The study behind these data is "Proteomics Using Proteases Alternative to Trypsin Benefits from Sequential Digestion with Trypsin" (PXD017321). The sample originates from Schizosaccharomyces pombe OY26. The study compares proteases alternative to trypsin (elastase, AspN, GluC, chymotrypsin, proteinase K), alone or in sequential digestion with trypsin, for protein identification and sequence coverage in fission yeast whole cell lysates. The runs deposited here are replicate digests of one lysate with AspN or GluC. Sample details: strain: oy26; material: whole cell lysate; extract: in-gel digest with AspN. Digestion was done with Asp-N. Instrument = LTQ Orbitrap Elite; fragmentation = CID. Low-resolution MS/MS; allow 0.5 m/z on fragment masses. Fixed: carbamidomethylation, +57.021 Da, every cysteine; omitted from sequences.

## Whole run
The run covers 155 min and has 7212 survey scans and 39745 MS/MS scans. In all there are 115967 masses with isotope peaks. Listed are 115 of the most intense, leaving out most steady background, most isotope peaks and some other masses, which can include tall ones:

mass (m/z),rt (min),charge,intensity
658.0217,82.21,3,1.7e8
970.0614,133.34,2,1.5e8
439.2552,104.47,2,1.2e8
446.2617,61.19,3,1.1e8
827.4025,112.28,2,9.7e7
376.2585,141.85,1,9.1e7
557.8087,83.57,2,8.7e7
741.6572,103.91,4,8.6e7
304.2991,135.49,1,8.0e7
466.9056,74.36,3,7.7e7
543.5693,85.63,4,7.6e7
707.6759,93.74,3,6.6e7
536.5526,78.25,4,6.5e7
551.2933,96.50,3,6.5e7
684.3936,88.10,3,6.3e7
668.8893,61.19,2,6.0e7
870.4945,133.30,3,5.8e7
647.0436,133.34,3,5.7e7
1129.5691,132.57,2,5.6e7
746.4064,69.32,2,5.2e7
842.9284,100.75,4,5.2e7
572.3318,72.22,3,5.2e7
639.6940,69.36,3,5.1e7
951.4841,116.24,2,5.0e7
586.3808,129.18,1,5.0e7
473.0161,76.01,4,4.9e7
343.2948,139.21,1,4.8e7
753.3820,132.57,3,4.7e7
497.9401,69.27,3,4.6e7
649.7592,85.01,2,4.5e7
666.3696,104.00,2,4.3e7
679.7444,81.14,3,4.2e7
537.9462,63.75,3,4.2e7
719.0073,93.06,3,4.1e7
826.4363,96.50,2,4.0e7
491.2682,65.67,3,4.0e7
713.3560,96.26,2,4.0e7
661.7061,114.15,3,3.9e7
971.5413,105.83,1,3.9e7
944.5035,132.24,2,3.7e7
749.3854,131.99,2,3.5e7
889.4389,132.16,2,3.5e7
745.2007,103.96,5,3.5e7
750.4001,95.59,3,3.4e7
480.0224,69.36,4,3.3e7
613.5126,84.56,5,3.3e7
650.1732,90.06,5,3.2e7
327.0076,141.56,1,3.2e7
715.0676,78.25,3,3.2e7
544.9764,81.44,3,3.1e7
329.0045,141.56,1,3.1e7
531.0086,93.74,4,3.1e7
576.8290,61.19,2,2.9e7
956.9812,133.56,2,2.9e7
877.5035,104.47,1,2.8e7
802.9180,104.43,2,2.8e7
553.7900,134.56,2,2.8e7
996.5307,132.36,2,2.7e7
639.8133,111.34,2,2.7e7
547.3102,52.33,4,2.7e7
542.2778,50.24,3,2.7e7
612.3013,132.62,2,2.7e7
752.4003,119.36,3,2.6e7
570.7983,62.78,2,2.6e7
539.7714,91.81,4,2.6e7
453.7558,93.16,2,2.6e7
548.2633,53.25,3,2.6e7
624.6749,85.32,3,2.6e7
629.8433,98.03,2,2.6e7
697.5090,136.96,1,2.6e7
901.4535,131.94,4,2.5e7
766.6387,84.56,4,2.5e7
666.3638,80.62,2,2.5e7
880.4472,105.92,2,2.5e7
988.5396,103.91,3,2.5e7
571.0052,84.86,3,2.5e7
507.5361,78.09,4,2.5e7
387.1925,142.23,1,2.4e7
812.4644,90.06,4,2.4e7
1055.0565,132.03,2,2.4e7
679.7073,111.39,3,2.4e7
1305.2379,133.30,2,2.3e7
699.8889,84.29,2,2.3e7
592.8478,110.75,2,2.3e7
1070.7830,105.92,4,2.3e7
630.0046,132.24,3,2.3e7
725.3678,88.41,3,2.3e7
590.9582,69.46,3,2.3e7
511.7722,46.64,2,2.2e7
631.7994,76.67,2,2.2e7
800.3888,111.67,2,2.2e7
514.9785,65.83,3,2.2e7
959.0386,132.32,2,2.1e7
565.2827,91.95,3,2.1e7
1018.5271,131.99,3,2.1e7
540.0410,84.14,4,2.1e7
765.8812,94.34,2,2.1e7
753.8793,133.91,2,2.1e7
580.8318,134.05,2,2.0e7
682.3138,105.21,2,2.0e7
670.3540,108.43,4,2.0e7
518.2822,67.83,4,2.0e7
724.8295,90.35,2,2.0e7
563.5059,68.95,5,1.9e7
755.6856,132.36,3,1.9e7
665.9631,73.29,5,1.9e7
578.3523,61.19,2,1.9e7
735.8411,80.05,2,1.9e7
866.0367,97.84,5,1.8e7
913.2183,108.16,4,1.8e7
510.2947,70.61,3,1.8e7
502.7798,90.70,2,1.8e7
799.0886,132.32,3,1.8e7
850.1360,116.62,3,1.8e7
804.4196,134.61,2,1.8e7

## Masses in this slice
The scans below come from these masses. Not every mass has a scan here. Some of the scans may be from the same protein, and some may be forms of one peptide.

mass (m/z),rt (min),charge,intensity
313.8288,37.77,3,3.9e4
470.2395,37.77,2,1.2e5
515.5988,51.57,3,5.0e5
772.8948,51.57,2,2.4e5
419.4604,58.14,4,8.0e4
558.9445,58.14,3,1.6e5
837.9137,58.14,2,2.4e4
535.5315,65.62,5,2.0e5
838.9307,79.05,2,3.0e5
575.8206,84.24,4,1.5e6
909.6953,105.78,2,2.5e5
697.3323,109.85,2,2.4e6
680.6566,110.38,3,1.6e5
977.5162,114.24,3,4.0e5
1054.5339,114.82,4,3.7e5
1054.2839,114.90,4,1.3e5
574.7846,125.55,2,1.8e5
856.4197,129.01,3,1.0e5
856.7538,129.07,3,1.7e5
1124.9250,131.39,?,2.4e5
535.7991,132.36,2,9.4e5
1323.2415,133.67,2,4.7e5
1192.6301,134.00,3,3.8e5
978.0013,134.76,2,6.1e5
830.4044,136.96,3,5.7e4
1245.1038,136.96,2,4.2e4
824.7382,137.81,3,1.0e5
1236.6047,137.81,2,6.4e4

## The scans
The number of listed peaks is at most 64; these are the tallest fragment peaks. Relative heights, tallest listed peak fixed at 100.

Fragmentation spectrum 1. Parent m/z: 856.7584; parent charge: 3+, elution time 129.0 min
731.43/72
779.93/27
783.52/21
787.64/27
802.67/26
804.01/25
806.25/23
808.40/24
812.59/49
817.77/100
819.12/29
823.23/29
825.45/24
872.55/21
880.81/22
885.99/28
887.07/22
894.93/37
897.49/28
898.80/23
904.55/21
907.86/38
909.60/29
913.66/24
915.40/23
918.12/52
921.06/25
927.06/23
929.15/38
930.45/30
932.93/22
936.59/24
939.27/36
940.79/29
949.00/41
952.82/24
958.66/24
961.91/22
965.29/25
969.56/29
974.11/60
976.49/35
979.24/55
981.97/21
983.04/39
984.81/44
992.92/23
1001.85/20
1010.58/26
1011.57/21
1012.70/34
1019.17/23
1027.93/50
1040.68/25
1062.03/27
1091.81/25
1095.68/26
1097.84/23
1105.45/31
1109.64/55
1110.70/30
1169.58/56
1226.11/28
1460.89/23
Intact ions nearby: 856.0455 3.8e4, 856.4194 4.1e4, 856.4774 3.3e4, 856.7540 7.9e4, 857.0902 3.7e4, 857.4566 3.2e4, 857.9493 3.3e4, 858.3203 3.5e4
Assignments: 804.01 [y(14)++], 897.49 [y(8)-H2O], 915.40 [y(8)], 984.81 [b(18)++], 1012.70 [y(9)], 1027.93 [y(18)++], 1105.45 [b(20)++], 1169.58 [b(21)++], 1226.11 [b(22)++]
Peptide call: DQAAEFATQMFNSN(deam)PSINLEKIV [unlikely, 15%] / DQAAEFATQMFN(deam)SNPSINLEKIV [unlikely, 15%] / DQAAEFATQMFNSNPSINLEKIV via the M+1 peak [unlikely, 10%]
The 1 Da shift has two readings: isotope or deamidation.
Protein: Probable clathrin heavy chain (chc1, Q10161), if the peptide is right

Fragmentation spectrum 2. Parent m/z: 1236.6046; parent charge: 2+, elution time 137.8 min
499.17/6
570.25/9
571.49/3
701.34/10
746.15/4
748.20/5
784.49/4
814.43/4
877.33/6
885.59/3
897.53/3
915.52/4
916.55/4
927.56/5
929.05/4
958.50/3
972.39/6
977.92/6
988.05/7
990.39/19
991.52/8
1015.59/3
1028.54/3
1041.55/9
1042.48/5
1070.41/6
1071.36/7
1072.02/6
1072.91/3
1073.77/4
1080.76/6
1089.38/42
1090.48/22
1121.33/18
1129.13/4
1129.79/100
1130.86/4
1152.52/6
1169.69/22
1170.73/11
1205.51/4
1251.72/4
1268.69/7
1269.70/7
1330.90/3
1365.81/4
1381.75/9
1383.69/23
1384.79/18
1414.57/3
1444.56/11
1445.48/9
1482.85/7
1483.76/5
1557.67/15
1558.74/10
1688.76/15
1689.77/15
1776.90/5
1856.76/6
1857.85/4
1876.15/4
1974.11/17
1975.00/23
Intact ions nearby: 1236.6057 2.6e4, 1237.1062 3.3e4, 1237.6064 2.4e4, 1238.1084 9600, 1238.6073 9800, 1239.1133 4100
Assignments: 499.17 [y(5)], 748.20 [b(6)], 784.49 [y(8)], 877.33 [b(7)], 897.53 [y(9)-H2O], 915.52 [y(9)], 972.39 [b(8)-H2O], 990.39 [b(8)], 991.52 [b(8) isotope], 1028.54 [y(10)], 1071.36 [b(9)-H2O], 1089.38 [b(9)], 1090.48 [b(9) isotope], 1365.81 [y(13)-H2O], 1383.69 [y(13)], 1384.79 [y(13) isotope], 1444.56 [b(12)], 1445.48 [b(12) isotope], 1482.85 [y(14)], 1483.76 [y(14) isotope], 1557.67 [b(13)], 1558.74 [b(13) isotope], 1688.76 [b(14)], 1689.77 [b(14) isotope], 1856.76 [b(16)-H2O], 1974.11 [b(17)], 1975.00 [b(17) isotope]
Peptide call: DIDCDEELVQNLLMSVVGQVPV [probable, 90%]
Protein: Probable clathrin heavy chain (chc1, Q10161)

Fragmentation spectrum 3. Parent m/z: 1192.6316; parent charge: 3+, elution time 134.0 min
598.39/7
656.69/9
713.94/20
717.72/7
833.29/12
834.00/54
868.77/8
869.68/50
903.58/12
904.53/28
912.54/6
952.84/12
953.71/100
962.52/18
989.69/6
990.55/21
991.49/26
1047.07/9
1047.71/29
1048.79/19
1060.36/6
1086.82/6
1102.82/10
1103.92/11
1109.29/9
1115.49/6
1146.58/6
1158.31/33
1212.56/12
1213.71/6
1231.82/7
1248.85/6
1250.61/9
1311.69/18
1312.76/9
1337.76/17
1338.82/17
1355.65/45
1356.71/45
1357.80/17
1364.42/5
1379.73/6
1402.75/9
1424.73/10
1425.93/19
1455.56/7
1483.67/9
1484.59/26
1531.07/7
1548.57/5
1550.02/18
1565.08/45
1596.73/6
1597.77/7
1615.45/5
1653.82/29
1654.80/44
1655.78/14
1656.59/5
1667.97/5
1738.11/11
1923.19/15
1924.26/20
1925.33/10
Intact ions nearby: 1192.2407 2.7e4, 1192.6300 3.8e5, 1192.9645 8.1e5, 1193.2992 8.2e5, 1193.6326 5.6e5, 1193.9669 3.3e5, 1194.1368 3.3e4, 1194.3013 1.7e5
Assignments: 656.69 [b(11)++], 903.58 [b(16)-H2O++], 912.54 [b(16)++], 962.52 [b(17)++], 990.55 [b(18)++], 1047.07 [b(19)++], 1212.56 [b(10)], 1213.71 [b(10) isotope], 1311.69 [b(11)], 1312.76 [b(11) isotope], 1337.76 [y(13)-H2O], 1355.65 [y(13)], 1356.71 [y(13) isotope], 1424.73 [b(12)], 1483.67 [y(14)], 1596.73 [y(15)], 1597.77 [y(15) isotope], 1653.82 [y(16)], 1667.97 [y(31)++], 1923.19 [b(17)], 1924.26 [b(17) isotope]
Peptide call: (ac)-AQQLPIRFSEVLQLASVGIQPSSFGFANVTLES [probable, 90%]
Protein: Probable clathrin heavy chain (chc1, Q10161)

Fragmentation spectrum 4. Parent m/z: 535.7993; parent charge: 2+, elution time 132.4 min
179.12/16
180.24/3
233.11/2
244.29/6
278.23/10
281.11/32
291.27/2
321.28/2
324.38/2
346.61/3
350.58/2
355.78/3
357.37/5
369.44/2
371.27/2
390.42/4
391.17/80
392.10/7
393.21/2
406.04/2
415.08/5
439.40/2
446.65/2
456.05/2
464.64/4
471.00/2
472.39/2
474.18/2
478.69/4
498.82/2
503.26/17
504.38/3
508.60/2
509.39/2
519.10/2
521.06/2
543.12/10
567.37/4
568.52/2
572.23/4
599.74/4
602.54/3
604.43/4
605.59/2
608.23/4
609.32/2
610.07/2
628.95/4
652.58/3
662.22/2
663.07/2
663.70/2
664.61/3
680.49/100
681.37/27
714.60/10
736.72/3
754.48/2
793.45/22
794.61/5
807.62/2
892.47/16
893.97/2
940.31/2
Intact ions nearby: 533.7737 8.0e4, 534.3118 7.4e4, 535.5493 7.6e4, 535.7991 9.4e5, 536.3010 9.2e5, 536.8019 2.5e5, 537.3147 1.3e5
Assignments: 179.12 [y(1)], 244.29 [b(2)], 278.23 [y(2)], 357.37 [b(3)], 391.17 [y(3)], 392.10 [y(3) isotope], 567.37 [b(5)], 680.49 [b(6)], 681.37 [b(6) isotope], 714.60 [y(6)], 793.45 [b(7)], 794.61 [b(7) isotope], 892.47 [b(8)]
Peptide call: DQLPLILVC [confident, 99%]
Protein: Probable clathrin heavy chain (chc1, Q10161)

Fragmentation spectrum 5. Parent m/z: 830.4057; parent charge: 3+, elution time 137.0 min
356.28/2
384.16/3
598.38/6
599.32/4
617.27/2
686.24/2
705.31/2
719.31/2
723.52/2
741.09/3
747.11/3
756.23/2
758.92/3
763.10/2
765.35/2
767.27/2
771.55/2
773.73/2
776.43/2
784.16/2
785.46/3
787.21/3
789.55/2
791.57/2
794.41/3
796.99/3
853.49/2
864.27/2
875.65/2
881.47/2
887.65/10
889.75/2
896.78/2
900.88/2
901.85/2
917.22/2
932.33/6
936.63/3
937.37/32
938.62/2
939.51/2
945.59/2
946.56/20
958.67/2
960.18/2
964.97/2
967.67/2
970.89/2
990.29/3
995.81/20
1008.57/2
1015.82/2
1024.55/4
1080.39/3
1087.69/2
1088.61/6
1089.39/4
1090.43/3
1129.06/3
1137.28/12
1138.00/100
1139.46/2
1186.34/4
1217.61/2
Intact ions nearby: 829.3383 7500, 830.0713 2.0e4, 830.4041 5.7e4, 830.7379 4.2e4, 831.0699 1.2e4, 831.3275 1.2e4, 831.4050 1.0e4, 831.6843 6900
Assignments: 598.38 [y(6)], 887.65 [b(15)-H2O++], 937.37 [b(16)-H2O++], 946.56 [b(16)++], 990.29 [b(8)], 995.81 [b(17)++], 1024.55 [b(18)++], 1088.61 [b(19)++], 1129.06 [b(20)-H2O++], 1138.00 [b(20)++]
Peptide call: DIDCDEELVQN(deam)LLM(ox)SVVGQVPV [possible, 55%]
Protein: Probable clathrin heavy chain (chc1, Q10161), if the peptide is right

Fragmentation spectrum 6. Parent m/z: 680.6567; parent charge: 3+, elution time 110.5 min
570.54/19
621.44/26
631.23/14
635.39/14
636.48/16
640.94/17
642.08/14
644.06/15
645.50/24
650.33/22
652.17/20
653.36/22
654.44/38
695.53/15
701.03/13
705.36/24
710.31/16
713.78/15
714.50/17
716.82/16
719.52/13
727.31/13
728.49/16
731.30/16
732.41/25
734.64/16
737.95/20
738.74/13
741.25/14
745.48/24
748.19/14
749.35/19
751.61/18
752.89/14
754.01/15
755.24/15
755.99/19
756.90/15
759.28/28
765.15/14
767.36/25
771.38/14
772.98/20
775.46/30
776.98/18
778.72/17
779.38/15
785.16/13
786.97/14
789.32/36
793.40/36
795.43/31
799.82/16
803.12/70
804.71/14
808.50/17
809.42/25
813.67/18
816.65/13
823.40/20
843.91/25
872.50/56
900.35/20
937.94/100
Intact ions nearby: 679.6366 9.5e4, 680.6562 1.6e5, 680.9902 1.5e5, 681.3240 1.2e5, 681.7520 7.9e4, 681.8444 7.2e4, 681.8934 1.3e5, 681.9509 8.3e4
Assignments: 621.44 [y(5)], 808.50 [b(15)++], 823.40 [y(7)], 872.50 [b(16)++], 937.94 [b(17)++]
Peptide call: DTSVFHWTVSGSDPVKMF [probable, 90%]
Protein: Probable clathrin heavy chain (chc1, Q10161)

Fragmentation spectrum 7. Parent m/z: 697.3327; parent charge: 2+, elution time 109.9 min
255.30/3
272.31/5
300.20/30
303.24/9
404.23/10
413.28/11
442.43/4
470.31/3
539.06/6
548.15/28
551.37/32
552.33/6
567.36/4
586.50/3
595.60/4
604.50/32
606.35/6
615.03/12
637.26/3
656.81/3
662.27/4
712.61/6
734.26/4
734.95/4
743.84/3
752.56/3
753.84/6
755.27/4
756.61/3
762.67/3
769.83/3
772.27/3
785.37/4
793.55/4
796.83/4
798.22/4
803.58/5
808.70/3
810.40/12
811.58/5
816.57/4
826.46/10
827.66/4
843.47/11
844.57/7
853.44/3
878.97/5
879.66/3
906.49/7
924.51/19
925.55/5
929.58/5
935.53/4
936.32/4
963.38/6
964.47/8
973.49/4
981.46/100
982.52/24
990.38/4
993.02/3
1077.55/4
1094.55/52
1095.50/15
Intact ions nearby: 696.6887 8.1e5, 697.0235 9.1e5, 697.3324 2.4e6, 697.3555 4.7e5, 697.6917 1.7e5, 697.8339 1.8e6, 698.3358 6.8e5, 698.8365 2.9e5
Assignments: 300.20 [b(3)], 303.24 [y(2)], 404.23 [y(3)], 413.28 [b(4)], 470.31 [b(5)], 548.15 [y(9)++], 551.37 [y(4)], 552.33 [y(4) isotope], 567.36 [b(6)-NH3], 604.50 [y(10)++], 615.03 [b(11)++], 810.40 [y(6)], 811.58 [y(6) isotope], 826.46 [b(8)-NH3], 827.66 [b(8)-NH3 isotope], 843.47 [b(8)], 844.57 [b(8) isotope], 906.49 [y(7)-H2O], 924.51 [y(7)], 925.55 [y(7) isotope], 963.38 [y(8)-H2O], 964.47 [y(8)-NH3], 973.49 [b(9)-NH3], 981.46 [y(8)], 982.52 [y(8) isotope], 1077.55 [y(9)-NH3], 1094.55 [y(9)], 1095.50 [y(9) isotope]
Peptide call: DAILGNQMFTHF [confident, 99%]
Protein: Probable clathrin heavy chain (chc1, Q10161)

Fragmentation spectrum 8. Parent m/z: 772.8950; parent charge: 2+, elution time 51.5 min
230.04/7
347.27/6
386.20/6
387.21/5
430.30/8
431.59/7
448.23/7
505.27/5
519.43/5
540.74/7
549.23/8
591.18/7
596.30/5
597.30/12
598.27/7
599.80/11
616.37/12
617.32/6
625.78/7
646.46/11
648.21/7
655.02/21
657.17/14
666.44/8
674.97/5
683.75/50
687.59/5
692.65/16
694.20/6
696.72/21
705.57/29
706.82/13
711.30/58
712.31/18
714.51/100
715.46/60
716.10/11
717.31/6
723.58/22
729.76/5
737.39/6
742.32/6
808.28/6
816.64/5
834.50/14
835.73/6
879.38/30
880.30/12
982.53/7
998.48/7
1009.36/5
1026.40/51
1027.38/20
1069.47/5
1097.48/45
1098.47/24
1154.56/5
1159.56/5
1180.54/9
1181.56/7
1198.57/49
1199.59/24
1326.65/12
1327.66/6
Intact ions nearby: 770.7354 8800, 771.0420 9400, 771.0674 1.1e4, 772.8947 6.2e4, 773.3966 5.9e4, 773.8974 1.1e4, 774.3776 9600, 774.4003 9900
Assignments: 347.27 [y(3)], 386.20 [b(3)], 430.30 [y(4)-H2O], 448.23 [y(4)], 519.43 [y(5)], 549.23 [b(10)++], 597.30 [b(5)], 599.80 [b(11)++], 666.44 [y(6)], 694.20 [b(6)-NH3], 711.30 [b(6)], 712.31 [b(6) isotope], 714.51 [b(13)++], 737.39 [y(7)], 808.28 [b(7)], 834.50 [y(8)], 879.38 [b(8)], 880.30 [b(8) isotope], 998.48 [a(9)], 1009.36 [b(9)-NH3], 1026.40 [b(9)], 1027.38 [b(9) isotope], 1069.47 [a(10)], 1097.48 [b(10)], 1098.47 [b(10) isotope], 1159.56 [y(11)], 1180.54 [b(11)-H2O], 1198.57 [b(11)], 1199.59 [b(11) isotope], 1326.65 [b(12)], 1327.66 [b(12) isotope]
Peptide call: DRNPNNPAFATKTV [confident, 99%]
Protein: Probable clathrin heavy chain (chc1, Q10161)

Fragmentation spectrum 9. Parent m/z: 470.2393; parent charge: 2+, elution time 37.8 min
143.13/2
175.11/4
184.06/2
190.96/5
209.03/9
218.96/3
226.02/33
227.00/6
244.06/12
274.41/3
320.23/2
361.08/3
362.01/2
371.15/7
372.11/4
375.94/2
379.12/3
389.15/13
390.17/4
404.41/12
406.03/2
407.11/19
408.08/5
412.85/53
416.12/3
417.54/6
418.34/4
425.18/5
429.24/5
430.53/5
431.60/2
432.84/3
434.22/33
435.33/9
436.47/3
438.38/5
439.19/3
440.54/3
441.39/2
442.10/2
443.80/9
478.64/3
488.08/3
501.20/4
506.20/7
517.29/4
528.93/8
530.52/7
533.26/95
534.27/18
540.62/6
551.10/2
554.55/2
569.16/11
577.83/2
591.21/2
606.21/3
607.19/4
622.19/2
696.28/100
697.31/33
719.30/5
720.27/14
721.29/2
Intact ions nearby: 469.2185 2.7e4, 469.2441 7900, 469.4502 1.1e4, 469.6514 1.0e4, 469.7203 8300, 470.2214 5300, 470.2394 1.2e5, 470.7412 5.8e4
Assignments: 175.11 [y(1)], 226.02 [b(2)-H2O], 244.06 [b(2)], 379.12 [a(3)], 389.15 [b(3)-H2O], 407.11 [b(3)], 408.08 [b(3) isotope], 412.85 [y(6)++], 416.12 [y(3)-H2O], 434.22 [y(3)], 435.33 [y(3) isotope], 506.20 [b(4)], 533.26 [y(4)], 534.27 [y(4) isotope], 696.28 [y(5)], 697.31 [y(5) isotope]
Peptide call: DKYVCVR [confident, 99%]
Protein: Probable clathrin heavy chain (chc1, Q10161)

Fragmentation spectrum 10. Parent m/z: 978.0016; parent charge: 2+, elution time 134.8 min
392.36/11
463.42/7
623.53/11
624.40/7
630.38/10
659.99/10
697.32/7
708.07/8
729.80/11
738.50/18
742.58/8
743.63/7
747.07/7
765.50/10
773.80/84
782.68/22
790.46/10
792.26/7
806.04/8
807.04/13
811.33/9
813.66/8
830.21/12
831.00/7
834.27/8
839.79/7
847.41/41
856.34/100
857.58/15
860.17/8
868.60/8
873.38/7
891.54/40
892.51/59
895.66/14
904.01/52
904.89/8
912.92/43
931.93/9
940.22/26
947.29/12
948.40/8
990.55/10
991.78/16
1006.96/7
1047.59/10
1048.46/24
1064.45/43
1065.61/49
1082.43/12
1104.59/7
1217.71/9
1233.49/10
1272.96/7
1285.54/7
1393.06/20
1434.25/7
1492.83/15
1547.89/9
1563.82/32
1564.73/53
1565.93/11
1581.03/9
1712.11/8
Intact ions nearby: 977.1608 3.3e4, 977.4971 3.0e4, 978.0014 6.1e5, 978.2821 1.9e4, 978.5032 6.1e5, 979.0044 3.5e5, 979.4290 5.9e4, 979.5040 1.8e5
Assignments: 392.36 [y(3)], 463.42 [y(4)], 738.50 [b(6)], 834.27 [b(7)-H2O], 873.38 [y(8)-H2O], 891.54 [y(8)], 990.55 [y(9)], 1047.59 [b(9)-NH3], 1064.45 [b(9)], 1217.71 [y(11)], 1492.83 [b(13)], 1563.82 [b(14)]
Peptide call: DIFM(ox)SQNLVQQATAFLL [probable, 90%]
Protein: Probable clathrin heavy chain (chc1, Q10161)

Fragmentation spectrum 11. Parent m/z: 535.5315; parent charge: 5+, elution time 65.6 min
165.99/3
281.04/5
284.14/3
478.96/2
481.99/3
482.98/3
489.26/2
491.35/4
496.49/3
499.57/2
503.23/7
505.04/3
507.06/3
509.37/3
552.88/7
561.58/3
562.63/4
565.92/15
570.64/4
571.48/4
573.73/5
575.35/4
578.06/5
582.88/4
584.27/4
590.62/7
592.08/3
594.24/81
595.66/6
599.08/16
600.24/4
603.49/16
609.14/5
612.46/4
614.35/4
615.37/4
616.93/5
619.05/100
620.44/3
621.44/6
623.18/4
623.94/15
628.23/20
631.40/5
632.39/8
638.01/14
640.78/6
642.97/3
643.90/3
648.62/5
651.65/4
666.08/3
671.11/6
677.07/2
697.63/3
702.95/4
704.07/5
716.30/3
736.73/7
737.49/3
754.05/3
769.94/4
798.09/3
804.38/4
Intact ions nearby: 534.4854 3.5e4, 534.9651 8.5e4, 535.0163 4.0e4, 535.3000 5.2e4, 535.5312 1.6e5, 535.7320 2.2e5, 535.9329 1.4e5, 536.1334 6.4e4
Assignments: 165.99 [y(1)]
Peptide call: DSVILHPKKKIIALKAQRQLQVF [likely, 65%]
Protein: Probable clathrin heavy chain (chc1, Q10161), if the peptide is right

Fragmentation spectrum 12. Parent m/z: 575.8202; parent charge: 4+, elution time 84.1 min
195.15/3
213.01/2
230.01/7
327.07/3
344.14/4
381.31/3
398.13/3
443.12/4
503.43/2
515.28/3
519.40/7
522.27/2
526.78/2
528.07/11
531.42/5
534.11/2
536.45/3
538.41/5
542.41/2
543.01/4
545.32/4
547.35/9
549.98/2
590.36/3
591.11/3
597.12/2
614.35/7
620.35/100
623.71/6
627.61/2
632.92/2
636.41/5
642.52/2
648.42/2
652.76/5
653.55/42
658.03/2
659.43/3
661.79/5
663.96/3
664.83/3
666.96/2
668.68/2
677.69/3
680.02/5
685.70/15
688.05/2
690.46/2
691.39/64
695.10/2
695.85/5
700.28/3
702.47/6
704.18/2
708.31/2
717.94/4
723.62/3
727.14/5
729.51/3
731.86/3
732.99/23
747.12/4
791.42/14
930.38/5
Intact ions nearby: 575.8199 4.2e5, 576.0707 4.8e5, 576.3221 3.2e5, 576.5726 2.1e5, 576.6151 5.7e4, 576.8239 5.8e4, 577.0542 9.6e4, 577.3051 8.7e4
Assignments: 230.01 [b(2)], 344.14 [b(3)], 443.12 [b(4)], 528.07 [y(14)+++], 620.35 [y(16)+++], 653.55 [y(17)+++], 659.43 [y(6)], 691.39 [y(18)+++], 791.42 [y(14)++]
Peptide call: DNNVYNPEKVKNLLKEAKLA [confident, 99%]
Protein: Probable clathrin heavy chain (chc1, Q10161)

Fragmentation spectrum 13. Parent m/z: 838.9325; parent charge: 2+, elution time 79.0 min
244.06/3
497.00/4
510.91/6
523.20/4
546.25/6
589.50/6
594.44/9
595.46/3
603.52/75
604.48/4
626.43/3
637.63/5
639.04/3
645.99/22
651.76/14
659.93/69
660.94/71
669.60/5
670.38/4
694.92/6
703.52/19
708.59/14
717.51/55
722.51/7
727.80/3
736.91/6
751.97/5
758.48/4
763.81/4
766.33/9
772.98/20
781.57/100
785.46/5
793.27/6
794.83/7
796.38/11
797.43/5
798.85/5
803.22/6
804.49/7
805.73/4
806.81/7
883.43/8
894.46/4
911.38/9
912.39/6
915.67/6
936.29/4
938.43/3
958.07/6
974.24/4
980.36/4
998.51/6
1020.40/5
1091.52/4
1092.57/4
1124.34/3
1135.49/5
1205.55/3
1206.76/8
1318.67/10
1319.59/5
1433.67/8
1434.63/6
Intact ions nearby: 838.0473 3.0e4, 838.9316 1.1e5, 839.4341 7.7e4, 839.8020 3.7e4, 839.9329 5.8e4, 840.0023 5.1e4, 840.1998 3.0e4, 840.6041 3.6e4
Assignments: 244.06 [y(3)-H2O], 594.44 [b(6)], 595.46 [b(6) isotope], 603.52 [b(12)++], 659.93 [b(13)++], 660.94 [y(13)-H2O++], 708.59 [b(14)++], 781.57 [y(16)-H2O++], 796.38 [b(8)], 797.43 [b(8) isotope], 883.43 [b(9)], 1020.40 [b(10)], 1091.52 [b(11)], 1205.55 [b(12)], 1318.67 [b(13)], 1319.59 [b(13) isotope]
Peptide call: PGLAVRMASHANLPGAD [possible, 50%] / DPGLAVRMASHANLPGA [possible, 40%]
Another sequence also explains some of the peaks.

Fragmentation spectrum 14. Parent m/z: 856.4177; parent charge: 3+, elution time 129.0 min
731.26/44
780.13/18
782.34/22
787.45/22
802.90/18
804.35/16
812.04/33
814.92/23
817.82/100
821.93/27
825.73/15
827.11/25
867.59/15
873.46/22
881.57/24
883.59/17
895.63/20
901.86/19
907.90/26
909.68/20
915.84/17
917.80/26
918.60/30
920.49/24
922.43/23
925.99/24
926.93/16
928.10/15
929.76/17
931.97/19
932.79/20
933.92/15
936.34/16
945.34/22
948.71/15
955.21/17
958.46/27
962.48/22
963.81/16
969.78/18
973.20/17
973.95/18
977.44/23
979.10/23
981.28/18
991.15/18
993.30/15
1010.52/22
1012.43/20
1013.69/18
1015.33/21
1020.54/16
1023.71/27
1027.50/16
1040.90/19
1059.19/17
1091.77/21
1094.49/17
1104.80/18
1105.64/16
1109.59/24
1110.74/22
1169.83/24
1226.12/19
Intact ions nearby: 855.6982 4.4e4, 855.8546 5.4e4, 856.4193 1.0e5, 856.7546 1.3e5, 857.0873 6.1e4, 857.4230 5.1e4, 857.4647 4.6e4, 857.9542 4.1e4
Assignments: 817.82 [b(15)-H2O++], 827.11 [b(15)++], 867.59 [y(15)++], 962.48 [b(9)], 1091.77 [y(19)++]
Peptide call: DQAAEFATQMFNSNPSINLEKIV [probable, 90%]
Protein: Probable clathrin heavy chain (chc1, Q10161)

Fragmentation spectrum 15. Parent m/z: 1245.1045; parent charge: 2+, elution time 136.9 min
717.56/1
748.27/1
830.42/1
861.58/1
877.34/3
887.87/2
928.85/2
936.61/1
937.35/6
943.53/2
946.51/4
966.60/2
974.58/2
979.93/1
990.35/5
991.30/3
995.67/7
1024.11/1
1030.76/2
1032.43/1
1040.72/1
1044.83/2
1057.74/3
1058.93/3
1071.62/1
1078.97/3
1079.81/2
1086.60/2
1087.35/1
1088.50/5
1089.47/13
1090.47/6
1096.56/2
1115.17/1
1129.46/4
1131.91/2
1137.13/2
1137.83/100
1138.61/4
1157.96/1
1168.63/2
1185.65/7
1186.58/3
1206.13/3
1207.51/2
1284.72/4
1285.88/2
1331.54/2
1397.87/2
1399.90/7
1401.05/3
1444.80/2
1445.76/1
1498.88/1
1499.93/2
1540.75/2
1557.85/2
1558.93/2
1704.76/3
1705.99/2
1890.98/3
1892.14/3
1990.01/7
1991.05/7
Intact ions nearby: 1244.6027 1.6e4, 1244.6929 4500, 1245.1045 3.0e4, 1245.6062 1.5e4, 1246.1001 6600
Assignments: 877.34 [b(7)], 990.35 [b(8)], 991.30 [b(8) isotope], 1089.47 [b(9)], 1090.47 [b(9) isotope], 1331.54 [b(11)], 1399.90 [y(13)], 1401.05 [y(13) isotope], 1444.80 [b(12)], 1445.76 [b(12) isotope], 1704.76 [b(14)], 1890.98 [b(16)], 1892.14 [b(16) isotope], 1990.01 [b(17)], 1991.05 [b(17) isotope]
Peptide call: DIDCDEELVQNLLM(ox)SVVGQVPV via the M+1 peak [probable, 90%]
Protein: Probable clathrin heavy chain (chc1, Q10161)

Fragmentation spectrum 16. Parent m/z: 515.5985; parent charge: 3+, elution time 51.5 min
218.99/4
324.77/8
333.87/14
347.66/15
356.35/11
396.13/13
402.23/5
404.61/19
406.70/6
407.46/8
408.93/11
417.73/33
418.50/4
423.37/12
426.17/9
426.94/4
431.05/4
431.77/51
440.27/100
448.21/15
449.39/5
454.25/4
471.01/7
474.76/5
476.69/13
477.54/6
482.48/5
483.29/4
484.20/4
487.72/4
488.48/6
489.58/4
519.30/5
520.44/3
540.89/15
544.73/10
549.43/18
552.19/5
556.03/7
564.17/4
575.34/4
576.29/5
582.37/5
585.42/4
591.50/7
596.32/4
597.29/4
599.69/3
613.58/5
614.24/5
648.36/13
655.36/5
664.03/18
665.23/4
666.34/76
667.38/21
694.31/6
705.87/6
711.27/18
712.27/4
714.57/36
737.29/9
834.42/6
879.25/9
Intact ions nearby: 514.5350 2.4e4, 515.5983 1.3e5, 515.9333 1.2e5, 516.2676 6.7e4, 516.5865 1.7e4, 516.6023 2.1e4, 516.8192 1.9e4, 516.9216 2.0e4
Same neutral mass as scan 8, in a different charge state and at about the same time. The peaks in common include scan 8's b(8), b(10)++, b(13)++, y(4), y(5), y(6), y(7) and y(8).
Assignments: 218.99 [y(2)], 333.87 [y(6)++], 356.35 [b(6)++], 396.13 [b(7)-NH3++ or b(7)-H2O++], 404.61 [b(7)++], 408.93 [y(8)-H2O++], 417.73 [y(8)++], 440.27 [b(8)++], 448.21 [y(4)], 449.39 [y(4) isotope], 474.76 [y(9)++], 476.69 [b(13)+++], 519.30 [y(5)], 549.43 [b(10)++], 597.29 [b(5)], 648.36 [y(6)-H2O], 664.03 [b(12)++], 666.34 [y(6)], 667.38 [y(6) isotope], 711.27 [b(6)], 712.27 [b(6) isotope], 714.57 [b(13)++], 737.29 [y(7)], 834.42 [y(8)], 879.25 [b(8)]
Peptide call: DRNPNNPAFATKTV [confident, 99%]
Protein: Probable clathrin heavy chain (chc1, Q10161)

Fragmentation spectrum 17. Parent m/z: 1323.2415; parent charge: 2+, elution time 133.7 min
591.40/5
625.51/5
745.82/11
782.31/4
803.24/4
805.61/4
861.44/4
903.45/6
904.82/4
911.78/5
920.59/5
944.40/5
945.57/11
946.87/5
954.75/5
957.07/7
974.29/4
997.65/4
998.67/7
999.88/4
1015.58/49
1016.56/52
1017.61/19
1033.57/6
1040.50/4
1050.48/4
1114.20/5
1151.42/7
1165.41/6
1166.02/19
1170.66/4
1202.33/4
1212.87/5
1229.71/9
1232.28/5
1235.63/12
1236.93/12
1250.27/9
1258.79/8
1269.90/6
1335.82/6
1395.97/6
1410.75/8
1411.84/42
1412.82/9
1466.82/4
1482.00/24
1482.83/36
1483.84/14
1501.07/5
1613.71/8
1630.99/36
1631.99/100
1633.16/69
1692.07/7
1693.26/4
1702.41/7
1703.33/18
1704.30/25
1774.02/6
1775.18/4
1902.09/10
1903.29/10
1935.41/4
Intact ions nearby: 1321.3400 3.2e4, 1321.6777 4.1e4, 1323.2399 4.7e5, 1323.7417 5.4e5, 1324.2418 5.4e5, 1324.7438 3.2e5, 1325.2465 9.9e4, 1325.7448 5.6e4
Assignments: 944.40 [b(8)], 954.75 [y(8)], 997.65 [b(9)-H2O], 998.67 [b(9)-NH3], 1015.58 [b(9)], 1050.48 [y(9)-NH3], 1235.63 [y(11)], 1410.75 [b(13)], 1482.00 [b(14)], 1630.99 [y(15)], 1692.07 [b(16)], 1693.26 [b(16) isotope]
Peptide call: DQFKLIQAAPGQIAPILQYFGTLL [likely, 70%]
Protein: Probable clathrin heavy chain (chc1, Q10161), if the peptide is right

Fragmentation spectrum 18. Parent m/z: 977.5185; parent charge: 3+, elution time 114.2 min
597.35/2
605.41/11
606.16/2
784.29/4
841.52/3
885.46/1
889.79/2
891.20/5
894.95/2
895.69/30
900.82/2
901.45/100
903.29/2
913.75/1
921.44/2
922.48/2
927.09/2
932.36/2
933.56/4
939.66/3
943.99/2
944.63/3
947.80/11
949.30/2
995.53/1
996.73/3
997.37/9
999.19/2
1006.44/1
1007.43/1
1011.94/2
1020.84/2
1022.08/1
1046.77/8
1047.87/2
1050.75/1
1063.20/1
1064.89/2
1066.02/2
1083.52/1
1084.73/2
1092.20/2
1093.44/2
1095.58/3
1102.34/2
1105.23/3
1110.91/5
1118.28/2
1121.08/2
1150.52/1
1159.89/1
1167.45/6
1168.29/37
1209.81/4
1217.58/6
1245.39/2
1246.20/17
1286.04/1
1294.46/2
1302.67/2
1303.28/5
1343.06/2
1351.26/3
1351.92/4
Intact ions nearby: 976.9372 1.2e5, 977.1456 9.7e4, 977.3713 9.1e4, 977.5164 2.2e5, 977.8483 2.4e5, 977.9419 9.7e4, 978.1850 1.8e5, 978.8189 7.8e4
Assignments: 597.35 [b(6)], 605.41 [y(11)++], 841.52 [y(15)++], 891.20 [y(16)++], 901.45 [y(25)+++], 921.44 [b(9)-NH3], 947.80 [y(17)++], 997.37 [y(18)++], 1046.77 [y(19)++], 1095.58 [y(10)-NH3], 1110.91 [y(20)++], 1209.81 [y(11)], 1351.26 [y(25)++]
Peptide call: DNPNGVNQVVIVDLEDPSNVLRRPISA [confident, 99%]
Protein: Probable clathrin heavy chain (chc1, Q10161)

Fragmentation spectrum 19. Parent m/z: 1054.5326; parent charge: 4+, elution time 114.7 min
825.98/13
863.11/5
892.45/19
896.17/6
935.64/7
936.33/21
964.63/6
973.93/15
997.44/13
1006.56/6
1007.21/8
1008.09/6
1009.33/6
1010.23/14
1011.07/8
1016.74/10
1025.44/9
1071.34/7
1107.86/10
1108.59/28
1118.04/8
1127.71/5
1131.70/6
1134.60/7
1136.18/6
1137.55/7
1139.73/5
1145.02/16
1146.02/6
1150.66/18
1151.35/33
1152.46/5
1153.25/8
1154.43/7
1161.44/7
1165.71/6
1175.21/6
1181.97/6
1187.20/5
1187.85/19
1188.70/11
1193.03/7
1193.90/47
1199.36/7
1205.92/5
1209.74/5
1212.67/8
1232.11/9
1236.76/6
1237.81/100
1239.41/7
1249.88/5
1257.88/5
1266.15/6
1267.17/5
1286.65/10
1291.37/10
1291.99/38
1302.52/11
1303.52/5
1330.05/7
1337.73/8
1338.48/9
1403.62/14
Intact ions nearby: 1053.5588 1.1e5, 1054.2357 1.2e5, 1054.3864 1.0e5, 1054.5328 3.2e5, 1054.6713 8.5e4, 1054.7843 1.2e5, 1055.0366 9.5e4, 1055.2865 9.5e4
Assignments: 825.98 [y(24)+++], 892.45 [y(26)+++ or y(17)++], 1150.66 [y(32)+++ or b(9)-H2O], 1209.74 [y(23)++], 1237.81 [y(24)++], 1302.52 [y(25)++], 1337.73 [y(26)++], 1403.62 [y(27)++]
Peptide call: DNLYMQQFQQLMAQGNYSEAAKVAASSPRGILRTSQVI via the M+1 peak [likely, 65%] / DN(deam)LYMQQFQQLMAQGNYSEAAKVAASSPRGILRTSQVI [unlikely, 10%]
The 1 Da shift has two readings: isotope or deamidation.
Protein: Probable clathrin heavy chain (chc1, Q10161), if the peptide is right

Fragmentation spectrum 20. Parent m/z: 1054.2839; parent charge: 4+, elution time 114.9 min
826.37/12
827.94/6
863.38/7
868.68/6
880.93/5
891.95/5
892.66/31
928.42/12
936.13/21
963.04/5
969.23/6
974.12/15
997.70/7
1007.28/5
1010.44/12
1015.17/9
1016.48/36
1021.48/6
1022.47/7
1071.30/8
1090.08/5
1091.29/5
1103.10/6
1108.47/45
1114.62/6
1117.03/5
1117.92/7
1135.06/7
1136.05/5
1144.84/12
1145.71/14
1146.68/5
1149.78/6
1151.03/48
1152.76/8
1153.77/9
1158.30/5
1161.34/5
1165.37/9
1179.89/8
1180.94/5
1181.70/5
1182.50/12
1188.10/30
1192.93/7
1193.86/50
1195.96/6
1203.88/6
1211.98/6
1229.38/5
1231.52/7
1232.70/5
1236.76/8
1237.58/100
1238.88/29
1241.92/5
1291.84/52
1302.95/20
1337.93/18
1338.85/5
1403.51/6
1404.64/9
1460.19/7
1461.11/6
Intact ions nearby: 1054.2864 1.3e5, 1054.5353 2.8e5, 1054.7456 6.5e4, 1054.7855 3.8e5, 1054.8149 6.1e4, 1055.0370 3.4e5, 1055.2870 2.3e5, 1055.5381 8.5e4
Assignments: 936.13 [y(27)+++], 963.04 [y(19)++], 1016.48 [y(29)+++], 1022.47 [b(8)-H2O], 1071.30 [y(21)++], 1145.71 [b(19)++], 1151.03 [y(32)+++], 1152.76 [y(22)++], 1337.93 [y(26)++]
Peptide call: DNLYMQQFQQLMAQGNYSEAAKVAASSPRGILRTSQVI [probable, 90%]
Protein: Probable clathrin heavy chain (chc1, Q10161)

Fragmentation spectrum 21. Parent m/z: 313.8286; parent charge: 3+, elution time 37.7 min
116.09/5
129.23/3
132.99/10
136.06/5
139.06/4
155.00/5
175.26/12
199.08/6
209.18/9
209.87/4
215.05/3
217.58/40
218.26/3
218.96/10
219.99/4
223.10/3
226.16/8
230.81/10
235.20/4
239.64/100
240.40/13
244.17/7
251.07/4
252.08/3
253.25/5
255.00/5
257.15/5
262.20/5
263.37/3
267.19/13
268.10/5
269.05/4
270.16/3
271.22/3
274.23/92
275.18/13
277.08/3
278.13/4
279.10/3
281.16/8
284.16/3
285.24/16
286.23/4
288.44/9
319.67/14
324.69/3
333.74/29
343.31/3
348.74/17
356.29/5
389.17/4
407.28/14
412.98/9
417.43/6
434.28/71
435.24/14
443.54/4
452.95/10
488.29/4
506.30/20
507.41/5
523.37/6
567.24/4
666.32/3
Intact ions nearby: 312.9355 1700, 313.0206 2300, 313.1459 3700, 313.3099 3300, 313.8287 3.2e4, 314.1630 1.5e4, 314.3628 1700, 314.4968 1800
Same neutral mass as scan 9, in a different charge state and at about the same time. The peaks in common include scan 9's b(2), b(3), b(4), y(1), y(3) and y(6)++.
Assignments: 136.06 [Y immonium], 175.26 [y(1)], 217.58 [y(3)++], 226.16 [b(2)-H2O], 244.17 [b(2)], 267.19 [y(4)++], 274.23 [y(2)], 333.74 [b(5)++], 348.74 [y(5)++], 407.28 [b(3)], 412.98 [y(6)++], 434.28 [y(3)], 435.24 [y(3) isotope], 506.30 [b(4)], 507.41 [b(4) isotope], 666.32 [b(5)]
Peptide call: DKYVCVR [confident, 99%]
Protein: Probable clathrin heavy chain (chc1, Q10161)

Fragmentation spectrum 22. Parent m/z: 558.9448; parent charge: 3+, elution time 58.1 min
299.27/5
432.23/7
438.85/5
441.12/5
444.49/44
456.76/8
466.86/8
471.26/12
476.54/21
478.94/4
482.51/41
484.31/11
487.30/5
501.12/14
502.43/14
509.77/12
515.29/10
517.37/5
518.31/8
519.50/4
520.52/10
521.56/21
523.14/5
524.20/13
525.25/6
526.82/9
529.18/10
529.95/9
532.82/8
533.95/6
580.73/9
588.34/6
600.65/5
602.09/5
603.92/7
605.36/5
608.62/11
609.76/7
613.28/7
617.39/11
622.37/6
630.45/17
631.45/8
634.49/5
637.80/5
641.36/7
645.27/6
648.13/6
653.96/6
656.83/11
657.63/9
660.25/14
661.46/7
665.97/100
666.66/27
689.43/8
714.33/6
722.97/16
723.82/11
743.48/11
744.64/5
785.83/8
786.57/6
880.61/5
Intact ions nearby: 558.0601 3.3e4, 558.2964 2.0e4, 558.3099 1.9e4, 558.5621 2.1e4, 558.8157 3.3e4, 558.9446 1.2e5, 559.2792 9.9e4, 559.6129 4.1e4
Assignments: 444.49 [y(11)+++], 466.86 [b(8)++], 482.51 [y(12)+++], 484.31 [y(8)++ or y(4)-H2O], 502.43 [y(4)], 617.39 [y(10)++], 630.45 [y(5)], 631.45 [y(5) isotope], 637.80 [b(11)++], 665.97 [y(11)++], 722.97 [y(12)++], 743.48 [y(6)], 744.64 [y(6) isotope], 880.61 [y(7)]
Peptide call: DDNPEHSHLQTRLL [confident, 99%]
Protein: Probable clathrin heavy chain (chc1, Q10161)

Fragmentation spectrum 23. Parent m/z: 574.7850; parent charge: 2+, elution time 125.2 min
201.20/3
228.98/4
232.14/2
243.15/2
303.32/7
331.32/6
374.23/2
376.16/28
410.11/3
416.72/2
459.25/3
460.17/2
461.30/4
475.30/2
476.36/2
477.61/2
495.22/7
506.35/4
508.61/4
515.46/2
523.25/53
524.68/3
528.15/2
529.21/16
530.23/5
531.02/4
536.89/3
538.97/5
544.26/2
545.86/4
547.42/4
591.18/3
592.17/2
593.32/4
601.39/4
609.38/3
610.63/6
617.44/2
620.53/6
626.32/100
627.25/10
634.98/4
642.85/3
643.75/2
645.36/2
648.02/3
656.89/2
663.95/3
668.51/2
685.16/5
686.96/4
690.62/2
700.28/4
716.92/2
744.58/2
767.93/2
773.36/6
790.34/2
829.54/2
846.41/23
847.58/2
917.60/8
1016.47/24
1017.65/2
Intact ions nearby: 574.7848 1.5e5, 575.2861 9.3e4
Assignments: 201.20 [a(2)], 232.14 [y(2)], 376.16 [b(3)], 495.22 [a(4)], 523.25 [b(4)], 529.21 [y(5)], 530.23 [y(5) isotope], 626.32 [y(6)], 627.25 [y(6) isotope], 773.36 [y(7)], 846.41 [b(7)], 847.58 [b(7) isotope], 1016.47 [b(9)], 1017.65 [b(9) isotope]
Peptide call: DLFFPPEAVN [confident, 99%]
Protein: Probable clathrin heavy chain (chc1, Q10161)

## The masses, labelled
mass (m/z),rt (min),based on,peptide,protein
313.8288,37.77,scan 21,DKYVCVR,chc1
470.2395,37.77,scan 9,DKYVCVR,chc1
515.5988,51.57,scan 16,DRNPNNPAFATKTV,chc1
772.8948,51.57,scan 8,DRNPNNPAFATKTV,chc1
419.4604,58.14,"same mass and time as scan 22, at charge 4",DDNPEHSHLQTRLL,chc1
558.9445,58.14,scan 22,DDNPEHSHLQTRLL,chc1
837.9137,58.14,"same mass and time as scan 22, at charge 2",DDNPEHSHLQTRLL,chc1
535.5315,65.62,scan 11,DSVILHPKKKIIALKAQRQLQVF (uncertain),"chc1, if the peptide is right"
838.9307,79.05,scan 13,PGLAVRMASHANLPGAD (uncertain),-
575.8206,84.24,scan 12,DNNVYNPEKVKNLLKEAKLA,chc1
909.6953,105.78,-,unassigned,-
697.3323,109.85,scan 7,DAILGNQMFTHF,chc1
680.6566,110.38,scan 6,DTSVFHWTVSGSDPVKMF,chc1
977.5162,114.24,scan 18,DNPNGVNQVVIVDLEDPSNVLRRPISA,chc1
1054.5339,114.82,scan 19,DNLYMQQFQQLMAQGNYSEAAKVAASSPRGILRTSQVI via the M+1 peak (uncertain),"chc1, if the peptide is right"
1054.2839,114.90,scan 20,DNLYMQQFQQLMAQGNYSEAAKVAASSPRGILRTSQVI,chc1
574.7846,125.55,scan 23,DLFFPPEAVN,chc1
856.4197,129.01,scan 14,DQAAEFATQMFNSNPSINLEKIV,chc1
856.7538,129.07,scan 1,DQAAEFATQMFNSN(deam)PSINLEKIV (only a guess),"chc1, if the peptide is right"
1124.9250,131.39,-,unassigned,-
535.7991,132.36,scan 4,DQLPLILVC,chc1
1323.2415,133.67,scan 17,DQFKLIQAAPGQIAPILQYFGTLL (uncertain),"chc1, if the peptide is right"
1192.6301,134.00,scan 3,(ac)-AQQLPIRFSEVLQLASVGIQPSSFGFANVTLES,chc1
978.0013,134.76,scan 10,DIFM(ox)SQNLVQQATAFLL,chc1
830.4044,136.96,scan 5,DIDCDEELVQN(deam)LLM(ox)SVVGQVPV (uncertain),"chc1, if the peptide is right"
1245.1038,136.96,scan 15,DIDCDEELVQNLLM(ox)SVVGQVPV via the M+1 peak,chc1
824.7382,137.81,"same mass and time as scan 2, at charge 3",DIDCDEELVQNLLMSVVGQVPV,chc1
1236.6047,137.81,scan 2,DIDCDEELVQNLLMSVVGQVPV,chc1

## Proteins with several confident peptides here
- Scans 2, 3, 4, 6, 7, 8, 9, 10, 12, 14, 15, 16, 18, 20, 21, 22 and 23: 14 peptides of Probable clathrin heavy chain (chc1, Q10161). These scans cover residues 2-68, 124-141, 233-256, 359-396, 525-564, 569-582, 594-605, 747-775 and 818-839 of its 1666 residues. Scans 1, 5, 11, 17 and 19 may belong here too.